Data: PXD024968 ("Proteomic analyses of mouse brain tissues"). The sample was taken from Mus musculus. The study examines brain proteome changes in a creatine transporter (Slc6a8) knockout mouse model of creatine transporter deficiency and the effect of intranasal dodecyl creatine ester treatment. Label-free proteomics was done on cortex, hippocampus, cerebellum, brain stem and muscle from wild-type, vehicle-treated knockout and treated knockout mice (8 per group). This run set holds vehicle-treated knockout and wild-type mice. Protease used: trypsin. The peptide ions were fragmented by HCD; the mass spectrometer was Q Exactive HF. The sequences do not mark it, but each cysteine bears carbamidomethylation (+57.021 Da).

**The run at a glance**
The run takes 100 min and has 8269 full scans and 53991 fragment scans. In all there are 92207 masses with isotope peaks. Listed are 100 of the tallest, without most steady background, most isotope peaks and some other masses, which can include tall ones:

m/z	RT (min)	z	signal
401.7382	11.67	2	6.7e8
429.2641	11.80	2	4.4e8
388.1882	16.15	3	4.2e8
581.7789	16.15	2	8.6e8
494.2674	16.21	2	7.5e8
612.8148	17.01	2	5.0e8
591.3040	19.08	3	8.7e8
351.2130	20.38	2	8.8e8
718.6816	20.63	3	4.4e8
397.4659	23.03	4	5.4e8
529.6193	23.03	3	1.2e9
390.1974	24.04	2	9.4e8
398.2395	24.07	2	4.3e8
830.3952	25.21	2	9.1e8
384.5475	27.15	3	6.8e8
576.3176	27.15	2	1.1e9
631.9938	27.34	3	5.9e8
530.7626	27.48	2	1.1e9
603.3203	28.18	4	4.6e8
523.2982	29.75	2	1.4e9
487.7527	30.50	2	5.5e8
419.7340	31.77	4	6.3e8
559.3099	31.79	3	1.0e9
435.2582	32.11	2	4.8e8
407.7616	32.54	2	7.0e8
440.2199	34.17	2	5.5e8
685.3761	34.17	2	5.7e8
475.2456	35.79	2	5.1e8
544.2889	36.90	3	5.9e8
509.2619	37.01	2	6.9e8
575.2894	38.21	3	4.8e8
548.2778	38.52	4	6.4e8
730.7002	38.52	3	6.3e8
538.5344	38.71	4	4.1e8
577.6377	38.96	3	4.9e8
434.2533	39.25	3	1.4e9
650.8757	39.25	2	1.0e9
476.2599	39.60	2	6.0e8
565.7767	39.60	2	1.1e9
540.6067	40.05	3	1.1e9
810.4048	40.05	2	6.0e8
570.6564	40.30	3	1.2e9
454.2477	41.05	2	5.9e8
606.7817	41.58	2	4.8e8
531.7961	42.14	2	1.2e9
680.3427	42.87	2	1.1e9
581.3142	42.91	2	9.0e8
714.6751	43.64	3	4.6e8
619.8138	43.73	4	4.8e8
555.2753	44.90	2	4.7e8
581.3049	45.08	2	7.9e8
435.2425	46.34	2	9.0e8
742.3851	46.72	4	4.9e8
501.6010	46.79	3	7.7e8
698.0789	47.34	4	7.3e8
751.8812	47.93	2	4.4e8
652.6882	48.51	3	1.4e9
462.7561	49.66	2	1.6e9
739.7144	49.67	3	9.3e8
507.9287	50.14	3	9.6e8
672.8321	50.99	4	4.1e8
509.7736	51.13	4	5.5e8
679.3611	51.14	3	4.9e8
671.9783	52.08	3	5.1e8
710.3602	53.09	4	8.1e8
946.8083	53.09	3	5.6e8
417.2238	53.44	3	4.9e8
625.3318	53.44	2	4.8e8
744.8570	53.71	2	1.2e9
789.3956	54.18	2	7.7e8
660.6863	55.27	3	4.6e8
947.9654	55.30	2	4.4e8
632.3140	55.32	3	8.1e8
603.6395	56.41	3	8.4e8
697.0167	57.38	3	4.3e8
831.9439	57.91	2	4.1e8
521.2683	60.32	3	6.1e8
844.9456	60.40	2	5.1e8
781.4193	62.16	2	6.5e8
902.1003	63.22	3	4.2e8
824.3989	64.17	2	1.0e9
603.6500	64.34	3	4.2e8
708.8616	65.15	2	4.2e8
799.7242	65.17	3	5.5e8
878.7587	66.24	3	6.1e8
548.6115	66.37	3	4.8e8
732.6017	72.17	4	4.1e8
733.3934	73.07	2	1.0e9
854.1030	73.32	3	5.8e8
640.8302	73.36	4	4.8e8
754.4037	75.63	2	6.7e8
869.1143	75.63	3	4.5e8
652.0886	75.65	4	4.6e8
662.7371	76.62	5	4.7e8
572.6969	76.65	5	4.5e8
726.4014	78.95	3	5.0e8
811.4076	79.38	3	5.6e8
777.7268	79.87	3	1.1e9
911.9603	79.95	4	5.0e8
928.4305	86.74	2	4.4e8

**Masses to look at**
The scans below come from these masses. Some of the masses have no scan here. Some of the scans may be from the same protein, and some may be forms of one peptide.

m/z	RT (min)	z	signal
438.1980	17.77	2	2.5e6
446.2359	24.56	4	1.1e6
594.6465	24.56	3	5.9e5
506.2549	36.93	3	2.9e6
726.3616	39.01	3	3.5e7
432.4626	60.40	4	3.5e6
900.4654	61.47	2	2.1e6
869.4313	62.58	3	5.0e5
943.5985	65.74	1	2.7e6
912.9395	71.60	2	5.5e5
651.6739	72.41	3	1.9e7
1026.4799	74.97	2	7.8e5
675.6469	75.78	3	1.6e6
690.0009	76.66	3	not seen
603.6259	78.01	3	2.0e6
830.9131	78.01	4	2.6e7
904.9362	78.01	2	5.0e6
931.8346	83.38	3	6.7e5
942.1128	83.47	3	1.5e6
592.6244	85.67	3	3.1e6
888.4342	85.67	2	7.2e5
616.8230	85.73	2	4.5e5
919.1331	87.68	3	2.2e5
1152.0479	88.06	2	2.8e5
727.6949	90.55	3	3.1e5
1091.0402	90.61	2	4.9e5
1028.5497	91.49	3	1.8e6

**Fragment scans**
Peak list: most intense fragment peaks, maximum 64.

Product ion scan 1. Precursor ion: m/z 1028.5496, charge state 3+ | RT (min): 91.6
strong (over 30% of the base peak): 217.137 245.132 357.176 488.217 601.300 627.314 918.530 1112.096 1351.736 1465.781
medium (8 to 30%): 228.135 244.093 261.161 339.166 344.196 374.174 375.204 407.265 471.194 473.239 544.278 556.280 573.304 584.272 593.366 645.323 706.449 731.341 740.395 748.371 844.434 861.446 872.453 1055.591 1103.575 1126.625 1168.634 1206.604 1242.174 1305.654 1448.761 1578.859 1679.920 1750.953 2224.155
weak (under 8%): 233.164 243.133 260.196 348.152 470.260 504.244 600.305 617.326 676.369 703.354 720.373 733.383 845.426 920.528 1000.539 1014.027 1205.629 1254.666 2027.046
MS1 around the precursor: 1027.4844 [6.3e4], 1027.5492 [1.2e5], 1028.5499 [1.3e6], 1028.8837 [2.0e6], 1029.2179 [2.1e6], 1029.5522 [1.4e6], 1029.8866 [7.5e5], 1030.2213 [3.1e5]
Fragment ions:
260.196,y2 +LK
407.265,y3 +F
593.366,y5 +SV
706.449,y6 +L
918.530,y8 +PD
1055.591,y9 +H
1126.625,y10 +A
1351.736,y12 +PQ
676.369,y12^2
1465.781,y13 +N
1578.859,y14 +I
1679.920,y15 +T
1750.953,y16 +A
2027.046,y18 +FE
1014.027,y18^2
1112.096,y20^2 +PV
1168.634,y21^2 +L
1242.174,y22^2 +F
245.132,b2 +ML
374.174,b3 +E
488.217,b4 +N
601.300,b5 +I
748.371,b6 +F
861.446,b7 +L
1448.761,y13-NH3
1103.575,y20-NH3^2
471.194,b4-NH3
584.272,b5-NH3
731.341,b6-NH3
844.434,b7-NH3
217.137,a2
573.304,a5
720.373,a6
228.135,int(NI)
233.164,int(IF-CO)
243.133,int(LE)
244.093,int(EN)
261.161,int(IF)
339.166,int(LEN-H2O)
344.196,int(PVF)
348.152,int(FEA)
357.176,int(LEN)
375.204,int(NIF)
470.260,int(LENI)
473.239,int(PVFE)
504.244,int(ENIF)
544.278,int(PVFEA)
645.323,int(PVFEAT)
Peptide: MLENIFLPVFEATINPQAHPDLSVFLK
Chance of being right: 99%

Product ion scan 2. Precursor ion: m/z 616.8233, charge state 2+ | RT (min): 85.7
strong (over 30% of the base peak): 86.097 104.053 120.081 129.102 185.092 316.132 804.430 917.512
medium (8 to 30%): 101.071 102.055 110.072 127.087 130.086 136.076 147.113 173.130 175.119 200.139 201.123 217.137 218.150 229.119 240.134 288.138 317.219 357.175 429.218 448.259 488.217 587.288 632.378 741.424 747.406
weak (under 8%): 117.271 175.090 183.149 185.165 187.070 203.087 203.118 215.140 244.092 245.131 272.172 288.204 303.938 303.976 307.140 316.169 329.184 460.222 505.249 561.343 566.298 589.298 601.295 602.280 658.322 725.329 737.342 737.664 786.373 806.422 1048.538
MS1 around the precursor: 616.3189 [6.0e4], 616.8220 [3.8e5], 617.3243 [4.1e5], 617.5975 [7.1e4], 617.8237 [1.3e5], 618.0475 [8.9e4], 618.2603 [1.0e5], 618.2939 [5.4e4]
Fragment ions:
147.113,y1 +K
218.150,y2 +A
317.219,y3 +V
448.259,y4 +M
561.343,y5 +I
632.378,y6 +A
747.406,y7 +D
804.430,y8 +G
917.512,y9 +L
185.092,b2 +(+42.01)-AA
316.132,b3 +M
429.218,b4 +L
129.102,y1-H2O
130.086,y1-NH3
200.139,y2-H2O
201.123,y2-NH3
288.138,a3
175.090,int(AM-CO)
187.070,int(DA)
203.087,int(AM)
217.137,int(ML-CO)
244.092,int(GDA)
245.131,int(ML)
316.169,int(AML)
357.175,int(LGDA)
86.097,Imm-L/I
104.053,Imm-M
Peptide: (+42.01)-AAMLGDAIMVAK
Chance of being right: 99%

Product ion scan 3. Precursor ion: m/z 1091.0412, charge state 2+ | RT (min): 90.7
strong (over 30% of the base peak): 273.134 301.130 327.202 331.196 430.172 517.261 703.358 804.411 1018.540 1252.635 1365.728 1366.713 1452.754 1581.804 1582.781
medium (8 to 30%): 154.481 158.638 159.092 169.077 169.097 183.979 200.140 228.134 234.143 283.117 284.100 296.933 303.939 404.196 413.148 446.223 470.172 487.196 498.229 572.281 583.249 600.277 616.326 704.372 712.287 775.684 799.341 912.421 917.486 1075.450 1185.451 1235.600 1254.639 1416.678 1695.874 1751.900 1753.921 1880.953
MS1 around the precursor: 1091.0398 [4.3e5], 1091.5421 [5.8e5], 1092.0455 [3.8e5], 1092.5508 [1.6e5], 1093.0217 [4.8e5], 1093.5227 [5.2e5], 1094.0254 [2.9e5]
Fragment ions:
234.143,y2 +SK
331.196,y3 +P
446.223,y4 +D
517.261,y5 +A
616.326,y6 +V
703.358,y7 +S
804.411,y8 +T
917.486,y9 +L
1018.540,y10 +T
1252.635,y12 +YA
1365.728,y13 +L
1452.754,y14 +S
1581.804,y15 +E
1751.900,y17 +GL
1880.953,y18 +E
301.130,b2 +NW
430.172,b3 +E
487.196,b4 +G
600.277,b5 +L
1235.600,y12-NH3
283.117,b2-H2O
284.100,b2-NH3
413.148,b3-NH3
470.172,b4-NH3
583.249,b5-NH3
712.287,b6-NH3
799.341,b7-NH3
912.421,b8-NH3
273.134,a2
572.281,a5
159.092,Imm-W
Peptide: NWEGLESLYATLTSVADPSK
Chance of being right: 99%

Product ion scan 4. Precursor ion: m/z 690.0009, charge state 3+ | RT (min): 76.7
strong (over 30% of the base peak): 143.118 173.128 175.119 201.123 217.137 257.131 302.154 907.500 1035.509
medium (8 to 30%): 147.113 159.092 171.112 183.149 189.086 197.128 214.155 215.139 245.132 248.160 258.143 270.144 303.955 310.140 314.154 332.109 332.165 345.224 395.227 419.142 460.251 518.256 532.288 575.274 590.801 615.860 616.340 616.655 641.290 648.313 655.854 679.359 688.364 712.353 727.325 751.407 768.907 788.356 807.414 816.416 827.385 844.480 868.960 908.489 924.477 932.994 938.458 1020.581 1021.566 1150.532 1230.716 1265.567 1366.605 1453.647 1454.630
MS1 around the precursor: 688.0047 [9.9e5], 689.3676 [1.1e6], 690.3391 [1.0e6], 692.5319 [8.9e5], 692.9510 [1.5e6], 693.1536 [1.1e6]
Fragment ions:
147.113,y1 +K
248.160,y2 +T
395.227,y3 +F
532.288,y4 +H
679.359,y5 +F
807.414,y6 +Q
938.458,y7 +M
1035.509,y8 +P
518.256,y8^2
1150.532,y9 +D
1265.567,y10 +D
1366.605,y11 +T
1453.647,y12 +S
727.325,y12^2
827.385,y14^2 +SL
171.112,b2 +GL
302.154,b3 +M
143.118,a2
314.154,int(MIS-H2O)
332.109,int(TDD)
332.165,int(MIS)
419.142,int(STDD)
641.290,int(PMQFH)
788.356,int(PMQFHF)
Peptide: GLMISLSTDDPMQFHFTK
Chance of being right: 99%

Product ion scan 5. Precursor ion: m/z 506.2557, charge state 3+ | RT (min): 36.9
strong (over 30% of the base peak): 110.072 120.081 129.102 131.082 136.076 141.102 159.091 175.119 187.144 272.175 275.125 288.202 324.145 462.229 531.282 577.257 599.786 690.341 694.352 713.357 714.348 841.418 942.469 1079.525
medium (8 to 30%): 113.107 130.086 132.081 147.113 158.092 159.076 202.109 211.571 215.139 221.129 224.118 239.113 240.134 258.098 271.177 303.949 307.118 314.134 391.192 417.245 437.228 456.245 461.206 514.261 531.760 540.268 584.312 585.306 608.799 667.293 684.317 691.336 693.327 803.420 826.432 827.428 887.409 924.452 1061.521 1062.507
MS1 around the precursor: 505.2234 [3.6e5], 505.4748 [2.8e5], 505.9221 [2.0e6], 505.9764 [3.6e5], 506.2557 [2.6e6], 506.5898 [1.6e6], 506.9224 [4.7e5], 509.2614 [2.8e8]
Fragment ions: none made
Peptide: unassigned

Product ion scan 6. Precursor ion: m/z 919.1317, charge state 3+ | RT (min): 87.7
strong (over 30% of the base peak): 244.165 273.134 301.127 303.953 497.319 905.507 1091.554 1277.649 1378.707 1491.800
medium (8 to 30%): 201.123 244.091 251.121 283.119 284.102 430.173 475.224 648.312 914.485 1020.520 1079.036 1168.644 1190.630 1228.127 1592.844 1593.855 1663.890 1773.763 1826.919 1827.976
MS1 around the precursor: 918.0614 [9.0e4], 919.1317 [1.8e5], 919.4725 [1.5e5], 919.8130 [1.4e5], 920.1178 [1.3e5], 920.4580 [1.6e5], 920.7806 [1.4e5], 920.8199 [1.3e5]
Relative to scan 3, this peptide measures about 574.31 Da heavier. The peaks in common include scan 3's b2 and b3. Shifted by that mass: that scan's y3 to 905.507 (y8 here), y4 to 1020.520 (y9 here), y5 to 1091.554 (y10 here), y6 to 1190.630 (y11 here), y7 to 1277.649 (y12 here).
Fragment ions:
244.165,y2 +PK
905.507,y8
1020.520,y9 +D
1091.554,y10 +A
1190.630,y11 +V
1277.649,y12 +S
1378.707,y13 +T
1491.800,y14 +L
1592.844,y15 +T
1663.890,y16 +A
1826.919,y17 +Y
1228.127,y23^2
301.127,b2 +NW
430.173,b3 +E
283.119,b2-H2O
284.102,b2-NH3
273.134,a2
201.123,int(SL)
1593.855,y15+i
Peptide: NWEGLESLYATLTSVADPSKTFTPK
Chance of being right: 99%

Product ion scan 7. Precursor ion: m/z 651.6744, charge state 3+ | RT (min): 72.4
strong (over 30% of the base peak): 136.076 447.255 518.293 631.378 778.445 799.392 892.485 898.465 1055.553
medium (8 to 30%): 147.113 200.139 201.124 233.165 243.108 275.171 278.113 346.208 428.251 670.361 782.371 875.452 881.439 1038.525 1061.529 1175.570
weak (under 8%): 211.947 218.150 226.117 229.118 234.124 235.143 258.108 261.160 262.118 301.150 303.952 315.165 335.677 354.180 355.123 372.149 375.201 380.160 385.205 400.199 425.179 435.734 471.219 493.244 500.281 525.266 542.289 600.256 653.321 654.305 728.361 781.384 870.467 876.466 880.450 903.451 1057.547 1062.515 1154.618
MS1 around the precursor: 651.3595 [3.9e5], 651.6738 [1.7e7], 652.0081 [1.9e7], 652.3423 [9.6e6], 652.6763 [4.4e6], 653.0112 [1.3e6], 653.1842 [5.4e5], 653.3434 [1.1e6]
Fragment ions:
147.113,y1 +K
218.150,y2 +A
275.171,y3 +G
346.208,y4 +A
447.255,y5 +T
518.293,y6 +A
631.378,y7 +L
778.445,y8 +F
892.485,y9 +N
1055.553,y10 +Y
1154.618,y11 +V
200.139,b2 +AK
315.165,b3 +D
428.251,b4 +I
542.289,b5 +N
670.361,b6 +Q
335.677,b6^2
799.392,b7 +E
400.199,b7^2
898.465,b8 +V
1061.529,b9 +Y
1175.570,b10 +N
201.124,y2-NH3
500.281,y6-H2O
875.452,y9-NH3
1038.525,y10-NH3
525.266,b5-NH3
653.321,b6-NH3
781.384,b7-H2O
782.371,b7-NH3
880.450,b8-H2O
881.439,b8-NH3
870.467,a8
229.118,int(DI)
233.165,int(FL-CO)
234.124,int(NF-CO)
243.108,int(NQ)
258.108,int(QE)
261.160,int(FL)
262.118,int(NF)
278.113,int(YN)
301.150,int(ATAG)
372.149,int(NQE)
375.201,int(NFL)
425.179,int(YNF)
471.219,int(DINQ)
136.076,Imm-Y
Peptide: AKDINQEVYNFLATAGAK
Chance of being right: 99%

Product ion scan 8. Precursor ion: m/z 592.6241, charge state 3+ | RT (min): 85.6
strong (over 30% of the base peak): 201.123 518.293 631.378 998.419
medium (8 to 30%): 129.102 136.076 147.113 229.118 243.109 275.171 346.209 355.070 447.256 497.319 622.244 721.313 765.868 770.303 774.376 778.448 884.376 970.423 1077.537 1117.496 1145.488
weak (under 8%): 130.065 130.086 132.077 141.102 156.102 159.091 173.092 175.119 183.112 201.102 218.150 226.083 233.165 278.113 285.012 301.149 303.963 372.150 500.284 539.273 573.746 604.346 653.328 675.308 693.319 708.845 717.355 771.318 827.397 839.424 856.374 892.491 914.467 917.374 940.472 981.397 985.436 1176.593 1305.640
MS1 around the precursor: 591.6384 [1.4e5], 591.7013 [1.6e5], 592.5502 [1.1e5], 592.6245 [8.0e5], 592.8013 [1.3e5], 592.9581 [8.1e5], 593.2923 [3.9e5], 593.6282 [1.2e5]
Relative to scan 7, the neutral mass is about 177.15 Da lighter. Recurring here: scan 7's y2, y3, y4, y5, y6, y7, y8 and y9. Shifted by that mass: that scan's b7 to 622.244 (b5 here), b8 to 721.313 (b6 here), b9 to 884.376 (b7 here), b10 to 998.419 (b8 here).
Fragment ions:
147.113,y1 +K
218.150,y2 +A
275.171,y3 +G
346.209,y4 +A
447.256,y5 +T
518.293,y6 +A
631.378,y7 +L
778.448,y8 +F
892.491,y9 +N
1305.640,y12 +E(+21.98)VY
653.328,y12^2
717.355,y13^2 +Q
774.376,y14^2 +N
229.118,b2 +DI
622.244,b5 +NQE(+21.98)
721.313,b6 +V
884.376,b7 +Y
998.419,b8 +N
1145.488,b9 +F
129.102,y1-H2O
130.086,y1-NH3
500.284,y6-H2O
708.845,y13-NH3^2
765.868,y14-NH3^2
981.397,b8-NH3
201.123,a2
693.319,a6
970.423,a8
1117.496,a9
173.092,int(AT)
243.109,int(NQ)
278.113,int(YN)
301.149,int(ATAG)
136.076,Imm-Y
Peptide: DINQEVYNFLATAGAK plus a sodium ion in place of a proton (+21.982 Da), site not determined
Chance of being right: 90%

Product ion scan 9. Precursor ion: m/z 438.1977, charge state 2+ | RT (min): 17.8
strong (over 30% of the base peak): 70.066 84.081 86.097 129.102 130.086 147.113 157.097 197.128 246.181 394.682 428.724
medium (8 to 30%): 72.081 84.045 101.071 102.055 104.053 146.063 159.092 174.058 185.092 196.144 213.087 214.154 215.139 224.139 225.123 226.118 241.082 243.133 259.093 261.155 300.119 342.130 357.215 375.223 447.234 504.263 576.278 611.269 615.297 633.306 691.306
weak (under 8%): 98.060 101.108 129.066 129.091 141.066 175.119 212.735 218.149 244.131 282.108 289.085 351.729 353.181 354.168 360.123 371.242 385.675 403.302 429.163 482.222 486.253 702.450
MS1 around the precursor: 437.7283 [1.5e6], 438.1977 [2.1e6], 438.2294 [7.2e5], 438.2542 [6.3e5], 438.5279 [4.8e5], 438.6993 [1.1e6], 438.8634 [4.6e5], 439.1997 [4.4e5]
Fragment ions:
147.113,y1 +K
261.155,y2 +N
447.234,y3 +W
576.278,y4 +E
691.306,y5 +D
394.682,y6^2 +P
185.092,b2 +SP
300.119,b3 +D
429.163,b4 +E
129.102,y1-H2O
130.086,y1-NH3
244.131,y2-NH3
385.675,y6-H2O^2
282.108,b3-H2O
157.097,a2
342.130,int(PDE)
70.066,Imm-P
84.045,Imm-E-H2O
84.081,Imm-K-NH3
101.108,Imm-K
102.055,Imm-E
159.092,Imm-W
Peptide: SPDEWNK
Chance of being right: 99%

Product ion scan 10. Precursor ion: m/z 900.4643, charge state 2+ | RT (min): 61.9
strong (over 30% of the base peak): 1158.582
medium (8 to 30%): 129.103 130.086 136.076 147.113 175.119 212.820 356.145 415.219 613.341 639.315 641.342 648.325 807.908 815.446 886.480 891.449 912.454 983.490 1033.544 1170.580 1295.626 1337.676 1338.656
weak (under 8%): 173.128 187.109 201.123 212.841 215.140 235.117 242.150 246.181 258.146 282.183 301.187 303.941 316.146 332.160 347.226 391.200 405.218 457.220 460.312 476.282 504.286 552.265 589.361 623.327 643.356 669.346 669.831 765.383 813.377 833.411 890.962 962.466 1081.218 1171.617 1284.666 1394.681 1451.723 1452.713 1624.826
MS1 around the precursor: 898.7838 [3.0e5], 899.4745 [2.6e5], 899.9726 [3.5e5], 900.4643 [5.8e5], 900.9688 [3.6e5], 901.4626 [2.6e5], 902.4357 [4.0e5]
Fragment ions:
175.119,y1 +R
833.411,y7
962.466,y8 +E
1158.582,y10 +PV
1295.626,y11 +H
648.325,y11^2
1451.723,y13 +GV
807.908,y14^2 +Y
405.218,b4
504.286,b5 +V
641.342,b6 +H
1394.681,b13
1624.826,b15 +VM
639.315,y11-H2O^2
623.327,b6-H2O
890.962,precursor-H2O^2
891.449,precursor-NH3^2
235.117,int(HP)
391.200,int(AYGV)
457.220,int(YGVH)
136.076,Imm-Y
Peptide: LAYGVHPVEVAEEVMR with an M+1 precursor
Chance of being right: 99%

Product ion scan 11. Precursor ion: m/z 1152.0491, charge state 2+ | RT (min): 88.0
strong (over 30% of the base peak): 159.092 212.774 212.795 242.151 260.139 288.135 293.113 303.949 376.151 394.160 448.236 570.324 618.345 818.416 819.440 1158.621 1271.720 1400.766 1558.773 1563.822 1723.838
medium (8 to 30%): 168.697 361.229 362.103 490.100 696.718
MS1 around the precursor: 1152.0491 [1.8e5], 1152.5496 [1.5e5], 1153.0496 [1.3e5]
Fragment ions:
448.236,y4
618.345,y6 +GL
818.416,y8 +AE
1158.621,y11 +NLI
1271.720,y12 +L
1400.766,y13 +E
1563.822,y14 +Y
1723.838,y15 +C
293.113,b2 +YE
394.160,b3 +T
376.151,b3-H2O
260.139,int(TW-CO)
288.135,int(TW)
159.092,Imm-W
Peptide: YETWCYELNLIAEGLKATE
Chance of being right: 99%

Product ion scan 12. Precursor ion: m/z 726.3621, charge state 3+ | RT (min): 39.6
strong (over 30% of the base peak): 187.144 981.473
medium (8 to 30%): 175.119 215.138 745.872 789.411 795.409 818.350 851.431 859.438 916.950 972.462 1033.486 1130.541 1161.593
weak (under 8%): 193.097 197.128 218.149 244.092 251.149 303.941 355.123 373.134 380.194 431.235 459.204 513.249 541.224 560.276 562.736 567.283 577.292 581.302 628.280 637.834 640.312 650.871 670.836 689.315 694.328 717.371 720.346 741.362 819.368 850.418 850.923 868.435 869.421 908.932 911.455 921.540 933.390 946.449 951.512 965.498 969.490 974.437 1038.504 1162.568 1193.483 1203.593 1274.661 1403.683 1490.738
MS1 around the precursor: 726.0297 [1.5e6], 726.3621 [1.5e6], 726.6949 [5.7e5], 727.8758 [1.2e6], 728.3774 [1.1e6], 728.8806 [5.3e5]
Fragment ions: none made
Peptide: unassigned
Seems to contain ions of: TLEDQVSELKSKEEEQQR (3+, m/z 726.03): y1 175.119, b2 215.138, y3 431.235, y4 560.276, y8 1033.486, y9 1161.593, y12 1490.738

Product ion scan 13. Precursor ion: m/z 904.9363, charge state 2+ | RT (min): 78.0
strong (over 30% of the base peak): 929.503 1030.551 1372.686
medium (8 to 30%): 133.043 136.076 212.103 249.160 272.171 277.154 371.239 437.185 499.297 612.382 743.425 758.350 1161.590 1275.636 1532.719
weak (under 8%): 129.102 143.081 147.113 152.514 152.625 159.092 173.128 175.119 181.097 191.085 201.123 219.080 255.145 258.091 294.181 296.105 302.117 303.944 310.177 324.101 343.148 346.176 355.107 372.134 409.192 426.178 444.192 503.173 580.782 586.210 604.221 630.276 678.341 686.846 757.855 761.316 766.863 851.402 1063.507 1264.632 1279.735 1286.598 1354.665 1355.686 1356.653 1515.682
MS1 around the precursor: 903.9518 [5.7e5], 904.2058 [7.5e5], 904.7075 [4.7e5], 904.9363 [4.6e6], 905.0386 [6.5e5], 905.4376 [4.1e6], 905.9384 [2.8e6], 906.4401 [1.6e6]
Fragment ions:
175.119,y1 +R
272.171,y2 +P
371.239,y3 +V
499.297,y4 +Q
612.382,y5 +I
743.425,y6 +M
929.503,y7 +W
1030.551,y8 +T
1161.590,y9 +M
1275.636,y10 +N
1372.686,y11 +P
686.846,y11^2
1532.719,y12 +C
766.863,y12^2
277.154,b2 +IY
437.185,b3 +C
255.145,y2-NH3
1354.665,y11-H2O
1515.682,y12-NH3
757.855,y12-H2O^2
758.350,y12-NH3^2
630.276,b5-H2O
761.316,b6-H2O
249.160,a2
409.192,a3
212.103,int(PN)
258.091,int(CP)
296.105,int(YC-CO)
324.101,int(YC)
372.134,int(CPN)
444.192,int(PNMT)
503.173,int(CPNM)
133.043,Imm-C(cam)
136.076,Imm-Y
159.092,Imm-W
Peptide: IYCPNMTWMIQVPR
Chance of being right: 99%

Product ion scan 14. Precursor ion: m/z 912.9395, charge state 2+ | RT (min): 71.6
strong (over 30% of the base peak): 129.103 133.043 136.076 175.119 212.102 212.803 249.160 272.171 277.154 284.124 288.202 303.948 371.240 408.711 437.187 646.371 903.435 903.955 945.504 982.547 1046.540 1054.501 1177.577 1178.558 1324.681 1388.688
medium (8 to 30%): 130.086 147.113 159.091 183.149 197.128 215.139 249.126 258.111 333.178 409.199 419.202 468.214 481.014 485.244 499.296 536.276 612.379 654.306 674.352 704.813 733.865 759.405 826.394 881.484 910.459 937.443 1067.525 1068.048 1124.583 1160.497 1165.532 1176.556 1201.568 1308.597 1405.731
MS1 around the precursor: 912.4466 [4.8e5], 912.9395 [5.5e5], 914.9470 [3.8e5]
Against scan 13, this peptide measures about 16.01 Da heavier. The peaks in common include that scan's b2, b3, y1, y2, y3, y4 and y5. Shifted by that mass: that scan's y7 to 945.504, y8 to 1046.540, y9 to 1177.577, y11 to 1388.688.
Fragment ions:
175.119,y1 +R
272.171,y2 +P
371.240,y3 +V
499.296,y4 +Q
612.379,y5 +I
759.405,y6 +M(+15.99)
945.504,y7 +W
1046.540,y8 +T
1177.577,y9 +M
1388.688,y11 +PN
277.154,b2 +IY
437.187,b3 +C
982.547,y8-CH4SO
1324.681,y11-CH4SO
249.160,a2
133.043,Imm-C(cam)
136.076,Imm-Y
159.091,Imm-W
Peptide: IYCPNMTWM(+15.99)IQVPR
Chance of being right: 90%

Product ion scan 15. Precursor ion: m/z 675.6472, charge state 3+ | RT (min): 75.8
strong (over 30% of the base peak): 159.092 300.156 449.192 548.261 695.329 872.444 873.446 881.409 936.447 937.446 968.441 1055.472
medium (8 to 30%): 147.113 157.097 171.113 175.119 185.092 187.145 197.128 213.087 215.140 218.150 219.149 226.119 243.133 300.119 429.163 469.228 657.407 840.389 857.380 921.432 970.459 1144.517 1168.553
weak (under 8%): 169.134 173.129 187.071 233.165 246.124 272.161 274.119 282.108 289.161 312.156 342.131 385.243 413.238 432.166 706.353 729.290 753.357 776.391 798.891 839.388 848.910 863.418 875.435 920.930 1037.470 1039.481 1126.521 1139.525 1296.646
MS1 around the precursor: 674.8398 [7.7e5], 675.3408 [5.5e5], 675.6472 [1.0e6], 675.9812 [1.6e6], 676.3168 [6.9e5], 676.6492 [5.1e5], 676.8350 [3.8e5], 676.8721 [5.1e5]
Compared with scan 9, the neutral mass is about 1149.54 Da heavier. The peaks in common include scan 9's b2, b3 and b4. Shifted by that mass: scan 9's y1 to 1296.646 (y10 here).
Fragment ions:
175.119,y1 +R
289.161,y2 +N
449.192,y3 +C
548.261,y4 +V
695.329,y5 +F
881.409,y6 +W
968.441,y7 +S
1055.472,y8 +S
1168.553,y9 +L
1296.646,y10 +K
798.891,y12^2 +WN
863.418,y13^2 +E
920.930,y14^2 +D
185.092,b2 +SP
300.119,b3 +D
429.163,b4 +E
729.290,b6 +WN
857.380,b7 +K
970.459,b8 +L
1144.517,b10 +SS
432.166,y3-NH3
1037.470,y8-H2O
282.108,b3-H2O
1039.481,b9-H2O
1126.521,b10-H2O
157.097,a2
213.087,int(PD)
246.124,int(SW-CO)
274.119,int(SW)
342.131,int(PDE)
159.092,Imm-W
Peptide: SPDEWNKLSSWFVCNR
Chance of being right: 99%
Further peaks fit a co-eluting peptide: LGELPSWIM(+15.99)MR (2+, m/z 674.84): b2 171.113, b3 300.156, b4 413.238, y6 839.388, y7 936.447

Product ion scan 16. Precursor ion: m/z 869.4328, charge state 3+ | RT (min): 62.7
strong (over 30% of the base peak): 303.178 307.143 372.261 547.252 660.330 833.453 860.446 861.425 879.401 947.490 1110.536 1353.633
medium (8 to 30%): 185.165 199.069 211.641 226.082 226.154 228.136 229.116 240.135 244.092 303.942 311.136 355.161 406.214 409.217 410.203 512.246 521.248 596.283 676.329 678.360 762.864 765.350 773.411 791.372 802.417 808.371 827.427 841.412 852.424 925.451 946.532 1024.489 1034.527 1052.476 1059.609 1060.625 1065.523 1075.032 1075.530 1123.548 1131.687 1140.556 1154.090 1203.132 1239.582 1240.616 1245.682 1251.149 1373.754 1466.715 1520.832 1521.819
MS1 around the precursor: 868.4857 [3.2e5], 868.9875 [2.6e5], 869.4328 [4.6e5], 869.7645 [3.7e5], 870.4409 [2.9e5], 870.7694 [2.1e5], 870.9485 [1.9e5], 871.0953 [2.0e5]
Fragment ions:
303.178,y2 +QR
547.252,y4 +ED
660.330,y5 +L
773.411,y6 +I
860.446,y7 +S
947.490,y8 +S
1110.536,y9 +Y
1239.582,y10 +E
1353.633,y11 +N
1466.715,y12 +I
521.248,b9^2
1140.556,b10 +V
311.136,b3-NH3
409.217,b4-H2O
410.203,b4-NH3
1024.489,b9-NH3
512.246,b9-H2O^2
1123.548,b10-NH3
Peptide: QAQVKENENVINEYSSILEDQR
Chance of being right: 90%

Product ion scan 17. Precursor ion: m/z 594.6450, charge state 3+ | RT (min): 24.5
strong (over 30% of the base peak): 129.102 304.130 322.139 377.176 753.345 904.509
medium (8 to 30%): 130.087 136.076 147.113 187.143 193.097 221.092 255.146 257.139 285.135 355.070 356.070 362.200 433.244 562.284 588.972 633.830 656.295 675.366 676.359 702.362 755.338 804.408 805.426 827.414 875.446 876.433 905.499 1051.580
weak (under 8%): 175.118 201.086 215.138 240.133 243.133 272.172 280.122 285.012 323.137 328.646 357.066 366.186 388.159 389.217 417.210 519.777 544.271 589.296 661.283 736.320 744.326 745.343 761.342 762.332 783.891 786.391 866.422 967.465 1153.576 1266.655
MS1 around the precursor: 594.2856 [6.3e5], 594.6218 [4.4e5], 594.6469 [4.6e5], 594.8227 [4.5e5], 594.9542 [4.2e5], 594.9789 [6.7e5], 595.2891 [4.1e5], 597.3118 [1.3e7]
Fragment ions:
147.113,y1 +K
519.777,y9^2
1153.576,y10 +D
1266.655,y11 +I
633.830,y11^2
702.362,y12^2 +H
783.891,y13^2 +Y
827.414,y14^2 +S
129.102,y1-H2O
130.087,y1-NH3
136.076,Imm-Y
Peptide: KSYHIDADRVVYSTK
Chance of being right: 90%

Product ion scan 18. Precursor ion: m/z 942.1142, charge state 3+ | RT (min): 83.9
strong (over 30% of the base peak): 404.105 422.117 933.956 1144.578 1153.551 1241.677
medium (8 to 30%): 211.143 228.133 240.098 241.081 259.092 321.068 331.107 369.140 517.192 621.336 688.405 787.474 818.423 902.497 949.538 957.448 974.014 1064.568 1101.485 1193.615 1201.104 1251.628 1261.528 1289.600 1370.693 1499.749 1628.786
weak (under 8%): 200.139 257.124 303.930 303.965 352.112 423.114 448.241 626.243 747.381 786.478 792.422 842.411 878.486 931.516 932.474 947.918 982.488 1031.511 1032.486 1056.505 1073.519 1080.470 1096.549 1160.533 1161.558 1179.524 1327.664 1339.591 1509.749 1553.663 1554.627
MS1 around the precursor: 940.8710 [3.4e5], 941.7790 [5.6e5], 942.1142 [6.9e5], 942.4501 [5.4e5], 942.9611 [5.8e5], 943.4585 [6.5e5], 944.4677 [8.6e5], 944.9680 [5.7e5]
Fragment ions:
448.241,y4
747.381,y7 +EGL
818.423,y8 +A
931.516,y9 +I
1101.485,b8
1261.528,b9 +C
Peptide: MAYRYETWCYELNLIAEGLKATE
Chance of being right: 90%
Further peaks fit a co-eluting peptide: QQEEEPEIDVWELLK (2+, m/z 942.96): b2 257.124, y5 688.405, y6 787.474, y7 902.497, y10 1241.677

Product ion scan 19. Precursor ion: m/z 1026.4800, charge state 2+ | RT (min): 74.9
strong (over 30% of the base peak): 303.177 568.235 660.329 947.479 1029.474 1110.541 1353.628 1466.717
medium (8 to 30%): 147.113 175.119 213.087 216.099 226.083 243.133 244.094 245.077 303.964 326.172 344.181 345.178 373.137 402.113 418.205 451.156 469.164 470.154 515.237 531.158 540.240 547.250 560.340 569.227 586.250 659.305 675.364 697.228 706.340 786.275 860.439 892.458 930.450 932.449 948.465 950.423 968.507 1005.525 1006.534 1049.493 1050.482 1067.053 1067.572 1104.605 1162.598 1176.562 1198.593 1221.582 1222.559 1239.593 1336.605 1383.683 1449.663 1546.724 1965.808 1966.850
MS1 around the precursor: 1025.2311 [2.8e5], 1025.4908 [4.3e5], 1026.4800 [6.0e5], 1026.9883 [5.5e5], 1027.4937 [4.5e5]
Against scan 16, the neutral mass is about 554.33 Da lighter. Recurring here: that scan's y4, y5, y7, y8, y9, y10, y11 and y12.
Fragment ions:
175.119,y1 +R
303.177,y2 +Q
418.205,y3 +D
547.250,y4 +E
660.329,y5 +L
860.439,y7 +SI
947.479,y8 +S
1110.541,y9 +Y
1239.593,y10 +E
1353.628,y11 +N
1466.717,y12 +I
244.094,b2 +EN
373.137,b3 +E
586.250,b5 +NV
930.450,y8-NH3
1221.582,y10-H2O
1222.559,y10-NH3
1336.605,y11-NH3
1449.663,y12-NH3
226.083,b2-H2O
469.164,b4-H2O
470.154,b4-NH3
568.235,b5-H2O
569.227,b5-NH3
216.099,a2
243.133,int(LE)
245.077,int(ED)
Peptide: ENENVINEYSSILEDQR
Chance of being right: 99%

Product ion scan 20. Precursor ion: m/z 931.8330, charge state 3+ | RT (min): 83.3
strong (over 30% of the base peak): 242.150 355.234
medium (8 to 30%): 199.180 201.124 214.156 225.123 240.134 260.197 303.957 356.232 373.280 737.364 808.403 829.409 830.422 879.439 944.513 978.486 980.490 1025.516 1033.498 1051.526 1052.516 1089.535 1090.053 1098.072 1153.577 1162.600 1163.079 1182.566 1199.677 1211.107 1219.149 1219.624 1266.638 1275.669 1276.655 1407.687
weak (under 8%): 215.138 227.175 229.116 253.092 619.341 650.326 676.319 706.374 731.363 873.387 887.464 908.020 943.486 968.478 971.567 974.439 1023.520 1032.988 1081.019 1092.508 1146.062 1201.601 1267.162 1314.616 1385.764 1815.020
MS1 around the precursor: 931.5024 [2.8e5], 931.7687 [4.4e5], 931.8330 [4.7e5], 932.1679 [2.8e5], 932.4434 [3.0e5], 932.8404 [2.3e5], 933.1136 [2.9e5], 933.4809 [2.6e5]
Fragment ions:
260.197,y2 +IK
373.280,y3 +L
971.567,y8
1199.677,y10 +DL
1276.655,y21^2
242.150,b2 +LQ
355.234,b3 +L
1211.107,b20^2
225.123,b2-NH3
1146.062,b19-NH3^2
214.156,a2
Peptide: LQLLEPFDKWDGKDLEDLQILIK + an aluminium ion in place of three protons (+23.958 Da) (site open)
Chance of being right: 40%
Other contenders: something else, 60%

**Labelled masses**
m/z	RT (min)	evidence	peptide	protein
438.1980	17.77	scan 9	SPDEWNK	Ampd1
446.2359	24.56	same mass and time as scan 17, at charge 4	KSYHIDADRVVYSTK	Ampd1
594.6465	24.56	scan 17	KSYHIDADRVVYSTK	Ampd1
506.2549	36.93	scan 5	unknown	-
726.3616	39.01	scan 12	unknown	-
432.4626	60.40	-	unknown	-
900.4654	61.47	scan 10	LAYGVHPVEVAEEVMR with an M+1 precursor	Dhrs7c
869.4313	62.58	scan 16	QAQVKENENVINEYSSILEDQR	Fgb
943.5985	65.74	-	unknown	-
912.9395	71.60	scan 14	IYCPNMTWM(+15.99)IQVPR	Ampd1
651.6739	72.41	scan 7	AKDINQEVYNFLATAGAK	Aco2
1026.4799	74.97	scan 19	ENENVINEYSSILEDQR	Fgb
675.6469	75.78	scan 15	SPDEWNKLSSWFVCNR	Ampd1
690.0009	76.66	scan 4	GLMISLSTDDPMQFHFTK	Ampd1
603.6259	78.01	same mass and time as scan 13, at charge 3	IYCPNMTWMIQVPR	Ampd1
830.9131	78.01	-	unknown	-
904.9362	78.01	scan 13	IYCPNMTWMIQVPR	Ampd1
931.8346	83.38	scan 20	LQLLEPFDKWDGKDLEDLQILIK, carrying an aluminium ion in place of three protons (+23.958 Da) at an undetermined site (only a guess)	Aco2, if the peptide is right
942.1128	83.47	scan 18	MAYRYETWCYELNLIAEGLKATE	Ampd1
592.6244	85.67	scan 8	DINQEVYNFLATAGAK with a sodium ion in place of a proton (+21.982 Da); the site is not settled	Aco2
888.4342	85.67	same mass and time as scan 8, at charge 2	DINQEVYNFLATAGAK and a sodium ion in place of a proton (+21.982 Da), position not fixed by the fragments	Aco2
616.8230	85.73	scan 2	(+42.01)-AAMLGDAIMVAK	Coq8a
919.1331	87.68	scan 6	NWEGLESLYATLTSVADPSKTFTPK	Dhrs7c
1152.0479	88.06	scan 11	YETWCYELNLIAEGLKATE	Ampd1
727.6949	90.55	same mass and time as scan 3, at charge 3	NWEGLESLYATLTSVADPSK	Dhrs7c
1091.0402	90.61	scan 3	NWEGLESLYATLTSVADPSK	Dhrs7c
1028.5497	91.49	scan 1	MLENIFLPVFEATINPQAHPDLSVFLK	Ampd1

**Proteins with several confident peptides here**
- Scans 1, 4, 9, 11, 13, 14, 15, 17 and 18: 8 peptides of AMP deaminase 1 (Ampd1, Q3V1D3). These scans cover residues 319-333, 430-459, 476-502, 639-656 and 723-745 of its 745 residues.
- Scans 3, 6 and 10: 3 peptides of Dehydrogenase/reductase SDR family member 7C (Dhrs7c, Q8CHS7). These scans cover residues 70-94 and 248-263 of its 311 residues.
- Scans 7 and 8: 2 peptides of Aconitate hydratase, mitochondrial (Aco2, Q99KI0). These scans cover residues 143-160 of its 780 residues. Scan 20 may belong here too.
- Scans 16 and 19: 2 peptides of Fibrinogen beta chain (Fgb, Q8K0E8). These scans cover residues 149-170 of its 481 residues.